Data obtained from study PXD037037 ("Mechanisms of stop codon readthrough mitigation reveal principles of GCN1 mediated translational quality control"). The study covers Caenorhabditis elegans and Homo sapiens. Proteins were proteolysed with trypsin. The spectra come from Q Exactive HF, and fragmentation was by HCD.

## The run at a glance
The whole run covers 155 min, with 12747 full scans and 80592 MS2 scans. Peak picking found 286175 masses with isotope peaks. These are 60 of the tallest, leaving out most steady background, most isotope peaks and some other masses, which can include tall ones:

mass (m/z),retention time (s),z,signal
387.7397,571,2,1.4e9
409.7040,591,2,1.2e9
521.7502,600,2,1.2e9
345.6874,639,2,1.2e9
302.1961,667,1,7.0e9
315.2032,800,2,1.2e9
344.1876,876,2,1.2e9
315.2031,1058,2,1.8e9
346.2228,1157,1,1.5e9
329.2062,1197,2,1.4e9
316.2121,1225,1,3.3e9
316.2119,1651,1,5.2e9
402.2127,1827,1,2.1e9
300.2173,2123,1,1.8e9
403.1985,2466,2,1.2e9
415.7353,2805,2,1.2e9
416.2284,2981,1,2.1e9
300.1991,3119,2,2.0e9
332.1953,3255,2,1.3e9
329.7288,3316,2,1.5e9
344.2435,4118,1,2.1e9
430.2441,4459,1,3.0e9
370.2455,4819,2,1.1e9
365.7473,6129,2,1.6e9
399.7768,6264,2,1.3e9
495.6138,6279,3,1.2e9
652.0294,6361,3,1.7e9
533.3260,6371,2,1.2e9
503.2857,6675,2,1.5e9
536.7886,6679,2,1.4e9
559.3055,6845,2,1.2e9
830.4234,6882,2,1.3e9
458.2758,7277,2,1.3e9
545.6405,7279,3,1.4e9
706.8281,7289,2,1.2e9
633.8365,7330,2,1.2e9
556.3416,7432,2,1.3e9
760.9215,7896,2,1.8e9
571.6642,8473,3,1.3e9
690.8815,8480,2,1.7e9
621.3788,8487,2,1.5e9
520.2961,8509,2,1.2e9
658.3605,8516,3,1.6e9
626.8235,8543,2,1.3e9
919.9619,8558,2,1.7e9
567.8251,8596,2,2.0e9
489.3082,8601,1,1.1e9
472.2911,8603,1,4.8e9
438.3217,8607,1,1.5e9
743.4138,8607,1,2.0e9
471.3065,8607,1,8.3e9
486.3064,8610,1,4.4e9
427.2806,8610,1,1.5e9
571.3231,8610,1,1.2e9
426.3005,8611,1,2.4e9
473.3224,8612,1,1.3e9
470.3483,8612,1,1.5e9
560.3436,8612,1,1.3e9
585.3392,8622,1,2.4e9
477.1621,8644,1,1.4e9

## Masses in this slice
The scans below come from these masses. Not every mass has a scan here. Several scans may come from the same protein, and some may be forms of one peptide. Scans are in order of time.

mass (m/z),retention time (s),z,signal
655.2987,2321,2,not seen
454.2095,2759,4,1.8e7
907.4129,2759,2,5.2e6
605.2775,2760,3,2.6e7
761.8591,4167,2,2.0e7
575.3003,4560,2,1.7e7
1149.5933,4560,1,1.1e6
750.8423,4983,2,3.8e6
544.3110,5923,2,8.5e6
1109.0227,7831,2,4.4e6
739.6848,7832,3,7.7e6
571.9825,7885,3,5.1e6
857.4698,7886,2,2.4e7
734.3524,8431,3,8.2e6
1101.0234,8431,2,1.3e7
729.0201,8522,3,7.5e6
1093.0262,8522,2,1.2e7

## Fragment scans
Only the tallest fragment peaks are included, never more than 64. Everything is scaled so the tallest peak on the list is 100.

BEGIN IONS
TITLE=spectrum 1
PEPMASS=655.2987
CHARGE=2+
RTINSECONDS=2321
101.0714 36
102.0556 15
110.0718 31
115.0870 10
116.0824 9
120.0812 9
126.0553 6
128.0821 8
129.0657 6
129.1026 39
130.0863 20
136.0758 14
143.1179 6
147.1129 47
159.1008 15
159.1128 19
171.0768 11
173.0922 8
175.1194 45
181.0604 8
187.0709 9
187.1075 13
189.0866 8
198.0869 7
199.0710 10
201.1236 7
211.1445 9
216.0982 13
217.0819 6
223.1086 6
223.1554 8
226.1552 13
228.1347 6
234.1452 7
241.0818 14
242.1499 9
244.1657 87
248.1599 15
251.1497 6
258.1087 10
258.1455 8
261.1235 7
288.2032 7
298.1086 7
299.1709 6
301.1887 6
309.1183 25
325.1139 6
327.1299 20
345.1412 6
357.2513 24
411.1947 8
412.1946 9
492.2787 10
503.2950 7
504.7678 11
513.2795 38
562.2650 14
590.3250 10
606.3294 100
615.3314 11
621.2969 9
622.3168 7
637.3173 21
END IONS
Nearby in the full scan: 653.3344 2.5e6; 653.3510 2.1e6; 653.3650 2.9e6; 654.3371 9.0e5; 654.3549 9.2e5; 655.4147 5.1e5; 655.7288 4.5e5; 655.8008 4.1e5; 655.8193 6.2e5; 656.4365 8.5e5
Fragment matches: no assignments
Peptide: unassigned

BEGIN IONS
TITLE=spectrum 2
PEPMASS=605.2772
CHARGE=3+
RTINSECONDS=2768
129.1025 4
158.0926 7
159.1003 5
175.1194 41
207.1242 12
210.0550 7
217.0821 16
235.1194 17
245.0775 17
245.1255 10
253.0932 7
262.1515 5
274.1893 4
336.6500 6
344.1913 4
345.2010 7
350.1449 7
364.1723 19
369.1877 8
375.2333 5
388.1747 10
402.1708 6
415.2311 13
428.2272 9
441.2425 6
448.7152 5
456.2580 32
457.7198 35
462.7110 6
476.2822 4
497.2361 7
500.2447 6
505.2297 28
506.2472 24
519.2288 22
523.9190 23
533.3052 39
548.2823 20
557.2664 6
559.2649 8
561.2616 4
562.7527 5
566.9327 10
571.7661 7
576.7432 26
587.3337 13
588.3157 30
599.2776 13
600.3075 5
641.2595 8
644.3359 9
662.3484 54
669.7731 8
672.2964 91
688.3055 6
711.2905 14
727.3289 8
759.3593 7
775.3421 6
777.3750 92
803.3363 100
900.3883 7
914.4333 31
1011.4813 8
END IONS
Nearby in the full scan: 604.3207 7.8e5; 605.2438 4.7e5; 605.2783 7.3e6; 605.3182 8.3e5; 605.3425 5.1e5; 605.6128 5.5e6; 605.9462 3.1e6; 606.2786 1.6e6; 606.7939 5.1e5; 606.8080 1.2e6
Fragment matches: 175.1194 = y1; 262.1515 = y2; 375.2333 = y3; 476.2822 = y4; 533.3052 = y5; 662.3484 = y6; 777.3750 = y7; 914.4333 = y8; 457.7198 = y8^2; 1011.4813 = y9; 506.2472 = y9^2; 571.7661 = y10^2; 523.9190 = y14^3; 566.9327 = y15^3; 245.0775 = b2; 500.2447 = b4; 557.2664 = b5; 672.2964 = b6; 336.6500 = b6^2; 803.3363 = b7; 402.1708 = b7^2; 900.3883 = b8; 519.2288 = b9^2; 576.7432 = b10^2; 641.2595 = b11^2; 669.7731 = b12^2; 158.0926 = y1-NH3; 245.1255 = y2-NH3; 644.3359 = y6-H2O; 759.3593 = y7-H2O; 448.7152 = y8-H2O^2; 497.2361 = y9-H2O^2; 727.3289 = y13-NH3^2; 711.2905 = b13-H2O^2; 217.0821 = a2; 775.3421 = a7; 599.2776 = parent-H2O^3; 207.1242 = int. PH-CO; 235.1194 = int. PH; 253.0932 = int. HD; 350.1449 = int. PHD; 428.2272 = int. VRGD
Peptide: DEVRGDMPHDEGTLSR
Match probability: 99%

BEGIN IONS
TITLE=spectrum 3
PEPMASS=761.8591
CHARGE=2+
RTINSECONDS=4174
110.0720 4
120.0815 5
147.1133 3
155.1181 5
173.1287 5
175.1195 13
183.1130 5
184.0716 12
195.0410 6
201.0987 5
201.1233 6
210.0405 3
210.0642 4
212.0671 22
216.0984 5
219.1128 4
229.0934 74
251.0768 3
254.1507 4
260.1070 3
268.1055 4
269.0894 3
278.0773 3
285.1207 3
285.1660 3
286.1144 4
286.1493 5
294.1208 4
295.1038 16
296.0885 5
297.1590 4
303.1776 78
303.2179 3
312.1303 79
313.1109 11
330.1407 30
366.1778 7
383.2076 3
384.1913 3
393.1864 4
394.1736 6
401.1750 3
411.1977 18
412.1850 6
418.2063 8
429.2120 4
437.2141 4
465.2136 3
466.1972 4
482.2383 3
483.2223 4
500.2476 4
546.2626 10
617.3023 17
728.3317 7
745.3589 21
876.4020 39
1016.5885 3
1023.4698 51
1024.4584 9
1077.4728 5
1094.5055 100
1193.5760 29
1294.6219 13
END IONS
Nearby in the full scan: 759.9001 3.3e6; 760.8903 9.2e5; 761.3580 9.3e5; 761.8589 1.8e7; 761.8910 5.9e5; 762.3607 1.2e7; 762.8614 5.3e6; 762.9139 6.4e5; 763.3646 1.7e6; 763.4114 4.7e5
Fragment matches: 175.1195 = y1; 303.1776 = y2; 418.2063 = y3; 546.2626 = y4; 617.3023 = y5; 745.3589 = y6; 876.4020 = y7; 1023.4698 = y8; 1094.5055 = y9; 1193.5760 = y10; 1294.6219 = y11; 229.0934 = b2; 330.1407 = b3; 429.2120 = b4; 500.2476 = b5; 285.1660 = y2-H2O; 286.1493 = y2-NH3; 401.1750 = y3-NH3; 728.3317 = y6-NH3; 1077.4728 = y9-NH3; 212.0671 = b2-NH3; 312.1303 = b3-H2O; 313.1109 = b3-NH3; 411.1977 = b4-H2O; 412.1850 = b4-NH3; 482.2383 = b5-H2O; 483.2223 = b5-NH3; 201.0987 = a2; 173.1287 = int. TV-CO; 183.1130 = int. TV-H2O; 201.1233 = int. TV; 216.0984 = int. NT; 219.1128 = int. AF; 260.1070 = int. MQ; 120.0815 = Imm-F
Peptide: NNTVAFMQAQDQR
Match probability: 99%

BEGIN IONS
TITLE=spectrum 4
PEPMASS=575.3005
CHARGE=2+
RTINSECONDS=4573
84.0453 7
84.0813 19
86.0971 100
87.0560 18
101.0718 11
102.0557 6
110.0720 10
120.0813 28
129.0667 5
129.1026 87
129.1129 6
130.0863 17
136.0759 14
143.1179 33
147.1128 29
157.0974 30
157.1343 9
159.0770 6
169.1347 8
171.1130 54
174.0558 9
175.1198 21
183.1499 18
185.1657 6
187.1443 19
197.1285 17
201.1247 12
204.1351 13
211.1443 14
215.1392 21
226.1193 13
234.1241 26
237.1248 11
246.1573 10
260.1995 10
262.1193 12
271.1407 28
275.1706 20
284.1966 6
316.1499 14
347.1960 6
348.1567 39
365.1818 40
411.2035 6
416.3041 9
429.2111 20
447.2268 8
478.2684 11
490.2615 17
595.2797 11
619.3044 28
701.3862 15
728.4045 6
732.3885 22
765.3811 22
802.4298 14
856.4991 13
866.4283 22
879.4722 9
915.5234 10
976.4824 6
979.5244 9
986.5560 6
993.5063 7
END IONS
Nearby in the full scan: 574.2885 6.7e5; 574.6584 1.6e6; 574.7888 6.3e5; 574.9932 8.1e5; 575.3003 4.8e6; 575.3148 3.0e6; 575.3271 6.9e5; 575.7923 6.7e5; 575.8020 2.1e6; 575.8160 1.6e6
Fragment matches: 147.1128 = y1; 204.1351 = y2; 275.1706 = y3; 490.2615 = y5; 619.3044 = y6; 732.3885 = y7; 993.5063 = y9; 157.0974 = b2; 271.1407 = b3; 130.0863 = y1-NH3; 237.1248 = y5-NH3^2; 976.4824 = y9-NH3; 129.1026 = a2; 84.0453 = Imm-E-H2O; 84.0813 = Imm-K-NH3; 86.0971 = Imm-L/I; 87.0560 = Imm-N; 101.0718 = Imm-Q; 102.0557 = Imm-E; 120.0813 = Imm-F
Peptide: GVNFLESQAGK
Match probability: 99%

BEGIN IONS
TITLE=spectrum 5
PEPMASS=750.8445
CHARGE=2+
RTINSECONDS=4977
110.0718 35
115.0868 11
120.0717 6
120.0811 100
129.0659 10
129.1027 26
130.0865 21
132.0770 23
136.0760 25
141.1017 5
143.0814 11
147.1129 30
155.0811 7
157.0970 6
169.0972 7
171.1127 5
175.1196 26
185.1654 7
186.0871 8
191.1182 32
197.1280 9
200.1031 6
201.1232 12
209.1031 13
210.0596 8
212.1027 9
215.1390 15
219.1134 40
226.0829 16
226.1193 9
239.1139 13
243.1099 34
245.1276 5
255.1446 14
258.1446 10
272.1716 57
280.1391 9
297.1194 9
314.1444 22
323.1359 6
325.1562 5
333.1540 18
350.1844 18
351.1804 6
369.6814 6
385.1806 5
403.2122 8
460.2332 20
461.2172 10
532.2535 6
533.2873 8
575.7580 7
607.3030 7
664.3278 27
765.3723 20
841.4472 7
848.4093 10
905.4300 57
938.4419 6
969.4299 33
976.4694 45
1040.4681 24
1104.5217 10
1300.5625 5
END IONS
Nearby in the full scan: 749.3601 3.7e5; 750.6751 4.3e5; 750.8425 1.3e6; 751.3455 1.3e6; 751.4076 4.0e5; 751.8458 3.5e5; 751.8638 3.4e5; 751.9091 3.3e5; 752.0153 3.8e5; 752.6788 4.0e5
Fragment matches: 175.1196 = y1; 272.1716 = y2; 403.2122 = y3; 460.2332 = y4; 607.3030 = y5; 664.3278 = y6; 765.3723 = y7; 969.4299 = y9; 1040.4681 = y10; 219.1134 = b2; 333.1540 = b3; 461.2172 = b4; 532.2535 = b5; 255.1446 = y2-NH3; 848.4093 = y8-CH4SO; 905.4300 = y9-CH4SO; 976.4694 = y10-CH4SO; 1104.5217 = y11-CH4SO; 575.7580 = y11-H2O^2; 191.1182 = a2; 129.0659 = int. AG; 186.0871 = int. AN; 200.1031 = int. QA; 243.1099 = int. NQ; 314.1444 = int. ANQ; 385.1806 = int. ANQA; 120.0811 = Imm-F
Peptide: FANQAGM[Oxidation]TGFGMPR
Match probability: 99%

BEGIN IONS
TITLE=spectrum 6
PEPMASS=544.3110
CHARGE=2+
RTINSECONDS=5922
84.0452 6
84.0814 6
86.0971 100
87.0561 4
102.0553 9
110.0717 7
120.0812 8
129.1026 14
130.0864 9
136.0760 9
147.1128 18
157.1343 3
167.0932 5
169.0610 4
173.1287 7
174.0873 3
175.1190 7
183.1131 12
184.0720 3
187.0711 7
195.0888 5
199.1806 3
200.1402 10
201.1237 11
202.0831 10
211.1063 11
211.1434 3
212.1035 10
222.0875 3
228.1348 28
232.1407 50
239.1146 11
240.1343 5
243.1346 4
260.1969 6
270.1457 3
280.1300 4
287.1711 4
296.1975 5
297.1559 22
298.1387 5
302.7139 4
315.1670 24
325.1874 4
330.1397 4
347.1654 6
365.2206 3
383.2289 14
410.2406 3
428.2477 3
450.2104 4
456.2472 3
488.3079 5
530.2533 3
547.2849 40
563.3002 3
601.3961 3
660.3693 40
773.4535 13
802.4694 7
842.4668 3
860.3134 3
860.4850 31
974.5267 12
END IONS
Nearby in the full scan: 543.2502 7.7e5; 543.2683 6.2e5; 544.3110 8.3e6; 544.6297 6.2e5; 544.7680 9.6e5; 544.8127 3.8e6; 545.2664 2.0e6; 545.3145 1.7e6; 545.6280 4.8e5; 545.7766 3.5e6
Fragment matches: 175.1190 = y1; 232.1407 = y2; 347.1654 = y3; 547.2849 = y5; 660.3693 = y6; 773.4535 = y7; 860.4850 = y8; 974.5267 = y9; 228.1348 = b2; 315.1670 = b3; 428.2477 = b4; 330.1397 = y3-NH3; 530.2533 = y5-NH3; 842.4668 = y8-H2O; 211.1063 = b2-NH3; 297.1559 = b3-H2O; 298.1387 = b3-NH3; 410.2406 = b4-H2O; 200.1402 = a2; 287.1711 = a3; 173.1287 = int. SL-CO; 174.0873 = int. NS-CO; 183.1131 = int. SL-H2O; 184.0720 = int. NS-H2O; 201.1237 = int. SL; 202.0831 = int. NS; 86.0971 = Imm-L/I; 87.0561 = Imm-N
Peptide: INSLLSIDGR
Match probability: 99%

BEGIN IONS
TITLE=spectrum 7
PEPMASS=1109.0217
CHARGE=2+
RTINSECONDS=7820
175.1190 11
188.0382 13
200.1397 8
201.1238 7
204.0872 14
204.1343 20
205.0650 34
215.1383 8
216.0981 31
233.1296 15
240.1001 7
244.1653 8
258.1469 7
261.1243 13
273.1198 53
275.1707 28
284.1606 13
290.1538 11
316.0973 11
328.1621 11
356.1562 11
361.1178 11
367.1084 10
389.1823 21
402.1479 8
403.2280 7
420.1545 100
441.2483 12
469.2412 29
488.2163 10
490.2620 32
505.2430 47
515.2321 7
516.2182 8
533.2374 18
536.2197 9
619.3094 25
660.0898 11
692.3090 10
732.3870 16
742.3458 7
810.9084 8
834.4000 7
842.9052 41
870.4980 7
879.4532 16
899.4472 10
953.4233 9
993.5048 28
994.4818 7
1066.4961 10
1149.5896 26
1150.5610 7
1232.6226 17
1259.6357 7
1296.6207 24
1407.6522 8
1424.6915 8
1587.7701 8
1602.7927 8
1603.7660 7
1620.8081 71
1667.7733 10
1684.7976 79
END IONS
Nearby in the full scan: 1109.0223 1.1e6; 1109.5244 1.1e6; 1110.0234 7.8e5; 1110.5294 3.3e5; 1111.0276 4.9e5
Against scan 4, this peptide measures about 1067.44 Da heavier. Recurring here: that scan's y2, y3, y5, y6, y7 and y9.
Fragment matches: 204.1343 = y2; 275.1707 = y3; 403.2280 = y4; 490.2620 = y5; 619.3094 = y6; 732.3870 = y7; 879.4532 = y8; 993.5048 = y9; 1149.5896 = y11; 1296.6207 = y12; 1424.6915 = y13; 1587.7701 = y14; 1684.7976 = y15; 842.9052 = y15^2; 899.4472 = y16^2; 216.0981 = b2; 273.1198 = b3; 420.1545 = b4; 533.2374 = b5; 258.1469 = y3-NH3; 1232.6226 = y12-CH4SO; 1407.6522 = y13-NH3; 1620.8081 = y15-CH4SO; 1667.7733 = y15-NH3; 810.9084 = y15-CH4SO^2; 834.4000 = y15-NH3^2; 356.1562 = b4-CH4SO; 402.1479 = b4-H2O; 469.2412 = b5-CH4SO; 515.2321 = b5-H2O; 516.2182 = b5-NH3; 505.2430 = a5; 205.0650 = int. GM[Oxidation]; 233.1296 = int. M[Oxidation]I-CO; 261.1243 = int. M[Oxidation]I; 389.1823 = int. PYQ; 536.2197 = int. PYQM[Oxidation]; 692.3090 = int. PYQM[Oxidation]GV
Peptide: SQGM[Oxidation]IPYQM[Oxidation]GVNFLESQAGK
Match probability: 99%

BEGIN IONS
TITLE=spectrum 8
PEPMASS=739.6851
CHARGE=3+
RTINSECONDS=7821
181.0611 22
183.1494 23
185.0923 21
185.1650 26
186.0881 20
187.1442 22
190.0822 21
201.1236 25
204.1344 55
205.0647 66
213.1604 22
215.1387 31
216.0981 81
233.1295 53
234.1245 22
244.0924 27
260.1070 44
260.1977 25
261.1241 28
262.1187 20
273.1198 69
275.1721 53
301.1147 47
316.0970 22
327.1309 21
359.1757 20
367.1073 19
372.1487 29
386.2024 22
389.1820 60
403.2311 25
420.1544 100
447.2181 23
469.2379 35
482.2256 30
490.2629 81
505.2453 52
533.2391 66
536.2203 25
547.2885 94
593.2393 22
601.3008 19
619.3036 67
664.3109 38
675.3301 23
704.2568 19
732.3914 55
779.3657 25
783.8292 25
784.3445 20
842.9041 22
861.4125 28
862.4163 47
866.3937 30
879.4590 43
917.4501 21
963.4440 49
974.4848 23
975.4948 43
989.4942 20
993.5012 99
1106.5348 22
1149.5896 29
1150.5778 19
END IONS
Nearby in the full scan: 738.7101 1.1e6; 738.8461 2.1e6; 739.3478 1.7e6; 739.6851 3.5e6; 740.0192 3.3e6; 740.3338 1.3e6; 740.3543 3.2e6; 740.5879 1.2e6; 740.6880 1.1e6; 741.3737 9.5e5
The same neutral mass as scan 7, at another charge and at about the same time. Recurring here: that scan's y4, y5, y6, y7, y8, y9, y11 and y15^2.
Fragment matches: 204.1344 = y2; 275.1721 = y3; 403.2311 = y4; 490.2629 = y5; 619.3036 = y6; 732.3914 = y7; 879.4590 = y8; 993.5012 = y9; 1149.5896 = y11; 842.9041 = y15^2; 216.0981 = b2; 273.1198 = b3; 420.1544 = b4; 533.2391 = b5; 386.2024 = y4-NH3; 601.3008 = y6-H2O; 975.4948 = y9-H2O; 469.2379 = b5-CH4SO; 505.2453 = a5; 186.0881 = int. QG; 205.0647 = int. GM[Oxidation]; 233.1295 = int. PY-CO; 234.1245 = int. NF-CO; 261.1241 = int. PY; 262.1187 = int. NF; 389.1820 = int. PYQ; 536.2203 = int. PYQM[Oxidation]; 593.2393 = int. PYQM[Oxidation]G
Peptide: SQGM[Oxidation]IPYQM[Oxidation]GVNFLESQAGK
Match probability: 99%
Probably mixed in: DGQAMLWDLNEGK [z=2] - 301.1147 = b3; 372.1487 = b4; 447.2181 = y4; 675.3301 = y6; 861.4125 = y7

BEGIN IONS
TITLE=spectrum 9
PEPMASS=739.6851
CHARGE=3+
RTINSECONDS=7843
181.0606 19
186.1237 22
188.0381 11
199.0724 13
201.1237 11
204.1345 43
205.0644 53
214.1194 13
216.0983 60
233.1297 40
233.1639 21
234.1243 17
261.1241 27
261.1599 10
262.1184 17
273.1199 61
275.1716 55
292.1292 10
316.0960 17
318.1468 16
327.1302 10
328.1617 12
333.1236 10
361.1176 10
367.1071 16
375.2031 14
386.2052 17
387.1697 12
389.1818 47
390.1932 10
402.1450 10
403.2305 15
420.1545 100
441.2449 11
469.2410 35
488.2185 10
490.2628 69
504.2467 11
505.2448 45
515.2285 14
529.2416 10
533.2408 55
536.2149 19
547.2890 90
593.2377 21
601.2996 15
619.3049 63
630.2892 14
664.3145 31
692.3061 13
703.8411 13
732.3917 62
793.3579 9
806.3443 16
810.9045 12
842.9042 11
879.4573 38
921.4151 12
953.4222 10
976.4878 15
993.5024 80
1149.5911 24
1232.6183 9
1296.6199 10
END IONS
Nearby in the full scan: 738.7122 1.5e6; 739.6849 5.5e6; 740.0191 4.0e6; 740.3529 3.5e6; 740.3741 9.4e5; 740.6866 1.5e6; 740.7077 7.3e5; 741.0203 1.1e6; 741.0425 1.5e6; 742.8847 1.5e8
The same precursor as scan 8 and at about the same time. Shared peaks include scan 8's y4, y5, y6, y7, y8, y9, y11 and y15^2.
Fragment matches: 204.1345 = y2; 275.1716 = y3; 403.2305 = y4; 490.2628 = y5; 619.3049 = y6; 732.3917 = y7; 879.4573 = y8; 993.5024 = y9; 1149.5911 = y11; 1296.6199 = y12; 842.9042 = y15^2; 216.0983 = b2; 273.1199 = b3; 420.1545 = b4; 533.2408 = b5; 630.2892 = b6; 793.3579 = b7; 921.4151 = b8; 186.1237 = y2-H2O; 386.2052 = y4-NH3; 601.2996 = y6-H2O; 703.8411 = y13-H2O^2; 810.9045 = y15-CH4SO^2; 199.0724 = b2-NH3; 402.1450 = b4-H2O; 469.2410 = b5-CH4SO; 515.2285 = b5-H2O; 505.2448 = a5; 205.0644 = int. GM[Oxidation]; 214.1194 = int. VN; 233.1297 = int. PY-CO; 233.1639 = int. FL-CO; 234.1243 = int. NF-CO; 261.1241 = int. PY; 261.1599 = int. FL; 262.1184 = int. NF; 292.1292 = int. YQ; 318.1468 = int. GM[Oxidation]I; 333.1236 = int. QGM[Oxidation]; 375.2031 = int. NFL; 389.1818 = int. PYQ; 504.2467 = int. NFLE; 536.2149 = int. PYQM[Oxidation]; 593.2377 = int. PYQM[Oxidation]G; 692.3061 = int. PYQM[Oxidation]GV
Peptide: SQGM[Oxidation]IPYQM[Oxidation]GVNFLESQAGK
Match probability: 99%

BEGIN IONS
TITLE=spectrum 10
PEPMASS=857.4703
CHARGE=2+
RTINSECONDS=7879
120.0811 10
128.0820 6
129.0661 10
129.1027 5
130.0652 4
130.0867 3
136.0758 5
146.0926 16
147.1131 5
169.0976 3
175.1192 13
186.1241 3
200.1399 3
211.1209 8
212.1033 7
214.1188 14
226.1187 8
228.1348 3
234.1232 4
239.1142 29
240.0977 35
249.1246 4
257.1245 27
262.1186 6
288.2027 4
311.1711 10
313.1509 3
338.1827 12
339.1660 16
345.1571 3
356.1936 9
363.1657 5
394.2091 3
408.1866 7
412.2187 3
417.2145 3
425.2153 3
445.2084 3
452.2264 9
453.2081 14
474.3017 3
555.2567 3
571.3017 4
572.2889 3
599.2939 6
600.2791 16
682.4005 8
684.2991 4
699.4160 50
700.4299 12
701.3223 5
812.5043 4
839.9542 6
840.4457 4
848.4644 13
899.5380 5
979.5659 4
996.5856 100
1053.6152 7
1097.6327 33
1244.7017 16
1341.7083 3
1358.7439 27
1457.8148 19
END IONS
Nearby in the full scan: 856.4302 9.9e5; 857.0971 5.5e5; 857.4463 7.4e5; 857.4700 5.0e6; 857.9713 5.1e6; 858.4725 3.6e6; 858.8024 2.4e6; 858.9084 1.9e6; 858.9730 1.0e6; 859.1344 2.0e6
Fragment matches: 175.1192 = y1; 288.2027 = y2; 474.3017 = y4; 699.4160 = y6; 812.5043 = y7; 899.5380 = y8; 996.5856 = y9; 1097.6327 = y10; 1244.7017 = y11; 1358.7439 = y12; 1457.8148 = y13; 257.1245 = b2; 356.1936 = b3; 979.5659 = y9-NH3; 1341.7083 = y12-NH3; 239.1142 = b2-H2O; 240.0977 = b2-NH3; 338.1827 = b3-H2O; 339.1660 = b3-NH3; 452.2264 = b4-H2O; 453.2081 = b4-NH3; 599.2939 = b5-H2O; 600.2791 = b5-NH3; 701.3223 = b6-NH3; 848.4644 = parent-H2O^2; 186.1241 = int. VN-CO; 200.1399 = int. QV-CO; 214.1188 = int. VN; 226.1187 = int. PQ; 228.1348 = int. QV; 234.1232 = int. NF-CO; 249.1246 = int. FT; 262.1186 = int. NF; 313.1509 = int. PQS; 345.1571 = int. NFT-H2O; 363.1657 = int. NFT; 412.2187 = int. PQSV; 120.0811 = Imm-F
Peptide: QQVNFTPSIPQSVLR
Match probability: 99%

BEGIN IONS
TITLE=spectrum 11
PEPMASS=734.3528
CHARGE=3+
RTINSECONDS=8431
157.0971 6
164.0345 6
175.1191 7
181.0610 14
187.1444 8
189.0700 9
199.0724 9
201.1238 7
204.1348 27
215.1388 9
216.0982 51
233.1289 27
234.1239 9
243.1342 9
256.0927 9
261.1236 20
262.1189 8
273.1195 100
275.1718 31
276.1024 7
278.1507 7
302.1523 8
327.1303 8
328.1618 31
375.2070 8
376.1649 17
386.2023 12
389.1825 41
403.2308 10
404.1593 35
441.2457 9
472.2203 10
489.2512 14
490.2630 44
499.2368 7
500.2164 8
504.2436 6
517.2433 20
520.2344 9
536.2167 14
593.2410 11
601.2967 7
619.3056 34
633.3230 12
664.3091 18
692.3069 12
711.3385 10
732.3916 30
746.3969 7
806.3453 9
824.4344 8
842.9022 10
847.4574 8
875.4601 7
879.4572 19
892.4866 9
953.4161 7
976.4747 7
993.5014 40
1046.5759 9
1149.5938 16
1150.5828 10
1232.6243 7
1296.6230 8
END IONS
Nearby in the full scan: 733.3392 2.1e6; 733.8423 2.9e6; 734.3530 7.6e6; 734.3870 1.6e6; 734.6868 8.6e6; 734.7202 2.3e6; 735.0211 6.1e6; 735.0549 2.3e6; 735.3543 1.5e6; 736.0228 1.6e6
Against scan 7, this peptide measures about 15.99 Da lighter. Shared peaks include scan 7's y5, y6, y7, y8, y9, y11, y12 and y15^2. Moved by the same mass: scan 7's b4 to 404.1593, b5 to 517.2433.
Fragment matches: 204.1348 = y2; 275.1718 = y3; 403.2308 = y4; 490.2630 = y5; 619.3056 = y6; 732.3916 = y7; 879.4572 = y8; 993.5014 = y9; 1149.5938 = y11; 1296.6230 = y12; 842.9022 = y15^2; 216.0982 = b2; 273.1195 = b3; 404.1593 = b4; 517.2433 = b5; 386.2023 = y4-NH3; 601.2967 = y6-H2O; 976.4747 = y9-NH3; 1232.6243 = y12-CH4SO; 199.0724 = b2-NH3; 256.0927 = b3-NH3; 499.2368 = b5-H2O; 500.2164 = b5-NH3; 376.1649 = a4; 489.2512 = a5; 157.0971 = int. GV; 189.0700 = int. GM; 215.1388 = int. LE-CO; 233.1289 = int. PY-CO; 234.1239 = int. NF-CO; 243.1342 = int. LE; 261.1236 = int. PY; 262.1189 = int. NF; 276.1024 = int. QM[Oxidation]; 302.1523 = int. GMI; 389.1825 = int. PYQ; 504.2436 = int. NFLE; 536.2167 = int. PYQM[Oxidation]; 593.2410 = int. PYQM[Oxidation]G; 692.3069 = int. PYQM[Oxidation]GV
Peptide: SQGMIPYQM[Oxidation]GVNFLESQAGK
Match probability: 99%

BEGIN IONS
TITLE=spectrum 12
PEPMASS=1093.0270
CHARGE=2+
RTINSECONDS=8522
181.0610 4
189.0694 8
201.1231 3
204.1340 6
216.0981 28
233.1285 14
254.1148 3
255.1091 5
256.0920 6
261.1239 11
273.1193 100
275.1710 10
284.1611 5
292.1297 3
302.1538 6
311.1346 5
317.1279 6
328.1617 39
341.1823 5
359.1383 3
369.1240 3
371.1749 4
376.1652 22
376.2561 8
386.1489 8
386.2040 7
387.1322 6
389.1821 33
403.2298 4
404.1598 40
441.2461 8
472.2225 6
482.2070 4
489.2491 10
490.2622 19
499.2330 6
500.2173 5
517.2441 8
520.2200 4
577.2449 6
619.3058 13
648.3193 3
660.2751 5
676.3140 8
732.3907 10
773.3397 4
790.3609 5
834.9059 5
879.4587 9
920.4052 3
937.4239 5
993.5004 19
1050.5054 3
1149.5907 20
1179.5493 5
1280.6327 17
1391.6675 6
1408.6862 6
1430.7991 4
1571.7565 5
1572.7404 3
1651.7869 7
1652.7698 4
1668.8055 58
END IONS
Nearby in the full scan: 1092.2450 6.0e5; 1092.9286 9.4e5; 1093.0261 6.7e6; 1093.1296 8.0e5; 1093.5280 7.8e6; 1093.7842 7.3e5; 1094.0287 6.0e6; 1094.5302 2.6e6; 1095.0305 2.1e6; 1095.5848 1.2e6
Against scan 11, the neutral mass is about 16.00 Da lighter. Recurring here: that scan's y3, y4, y5, y6, y7, y8, y9 and y11. Shifted by that mass, divided by the ion's charge: scan 11's y12 to 1280.6327, y15^2 to 834.9059.
Fragment matches: 204.1340 = y2; 275.1710 = y3; 403.2298 = y4; 490.2622 = y5; 619.3058 = y6; 732.3907 = y7; 879.4587 = y8; 993.5004 = y9; 1149.5907 = y11; 1280.6327 = y12; 1408.6862 = y13; 1571.7565 = y14; 1668.8055 = y15; 834.9059 = y15^2; 216.0981 = b2; 273.1193 = b3; 404.1598 = b4; 517.2441 = b5; 386.2040 = y4-NH3; 1391.6675 = y13-NH3; 1651.7869 = y15-NH3; 255.1091 = b3-H2O; 256.0920 = b3-NH3; 386.1489 = b4-H2O; 387.1322 = b4-NH3; 499.2330 = b5-H2O; 500.2173 = b5-NH3; 376.1652 = a4; 489.2491 = a5; 189.0694 = int. GM; 233.1285 = int. PY-CO; 261.1239 = int. PY; 292.1297 = int. YQ; 302.1538 = int. GMI; 317.1279 = int. QGM; 389.1821 = int. PYQ; 520.2200 = int. PYQM; 577.2449 = int. PYQMG; 676.3140 = int. PYQMGV
Peptide: SQGMIPYQMGVNFLESQAGK
Match probability: 99%

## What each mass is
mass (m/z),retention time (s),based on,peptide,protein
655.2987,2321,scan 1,unknown,-
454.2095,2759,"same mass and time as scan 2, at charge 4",DEVRGDMPHDEGTLSR,clik-1
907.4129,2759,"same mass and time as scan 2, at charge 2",DEVRGDMPHDEGTLSR,clik-1
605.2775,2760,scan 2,DEVRGDMPHDEGTLSR,clik-1
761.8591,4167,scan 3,NNTVAFMQAQDQR,clik-1
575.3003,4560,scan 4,GVNFLESQAGK,clik-1
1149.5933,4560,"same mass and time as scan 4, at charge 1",GVNFLESQAGK,clik-1
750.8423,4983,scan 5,FANQAGM[Oxidation]TGFGMPR,clik-1
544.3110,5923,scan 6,INSLLSIDGR,ogdh-1
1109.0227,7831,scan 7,SQGM[Oxidation]IPYQM[Oxidation]GVNFLESQAGK,clik-1
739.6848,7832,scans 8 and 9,SQGM[Oxidation]IPYQM[Oxidation]GVNFLESQAGK,clik-1
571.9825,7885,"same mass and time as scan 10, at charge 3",QQVNFTPSIPQSVLR,clik-1
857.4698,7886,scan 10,QQVNFTPSIPQSVLR,clik-1
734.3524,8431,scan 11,SQGMIPYQM[Oxidation]GVNFLESQAGK,clik-1
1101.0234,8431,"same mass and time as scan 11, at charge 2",SQGMIPYQM[Oxidation]GVNFLESQAGK,clik-1
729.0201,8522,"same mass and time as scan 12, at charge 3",SQGMIPYQMGVNFLESQAGK,clik-1
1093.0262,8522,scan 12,SQGMIPYQMGVNFLESQAGK,clik-1

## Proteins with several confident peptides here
- Scans 2, 3, 4, 5, 7, 8, 9, 10, 11 and 12: 6 peptides of Calponin-like protein OV9M (clik-1, Q23050). These scans cover residues 63-77, 250-263, 271-286 and 308-340 of its 406 residues.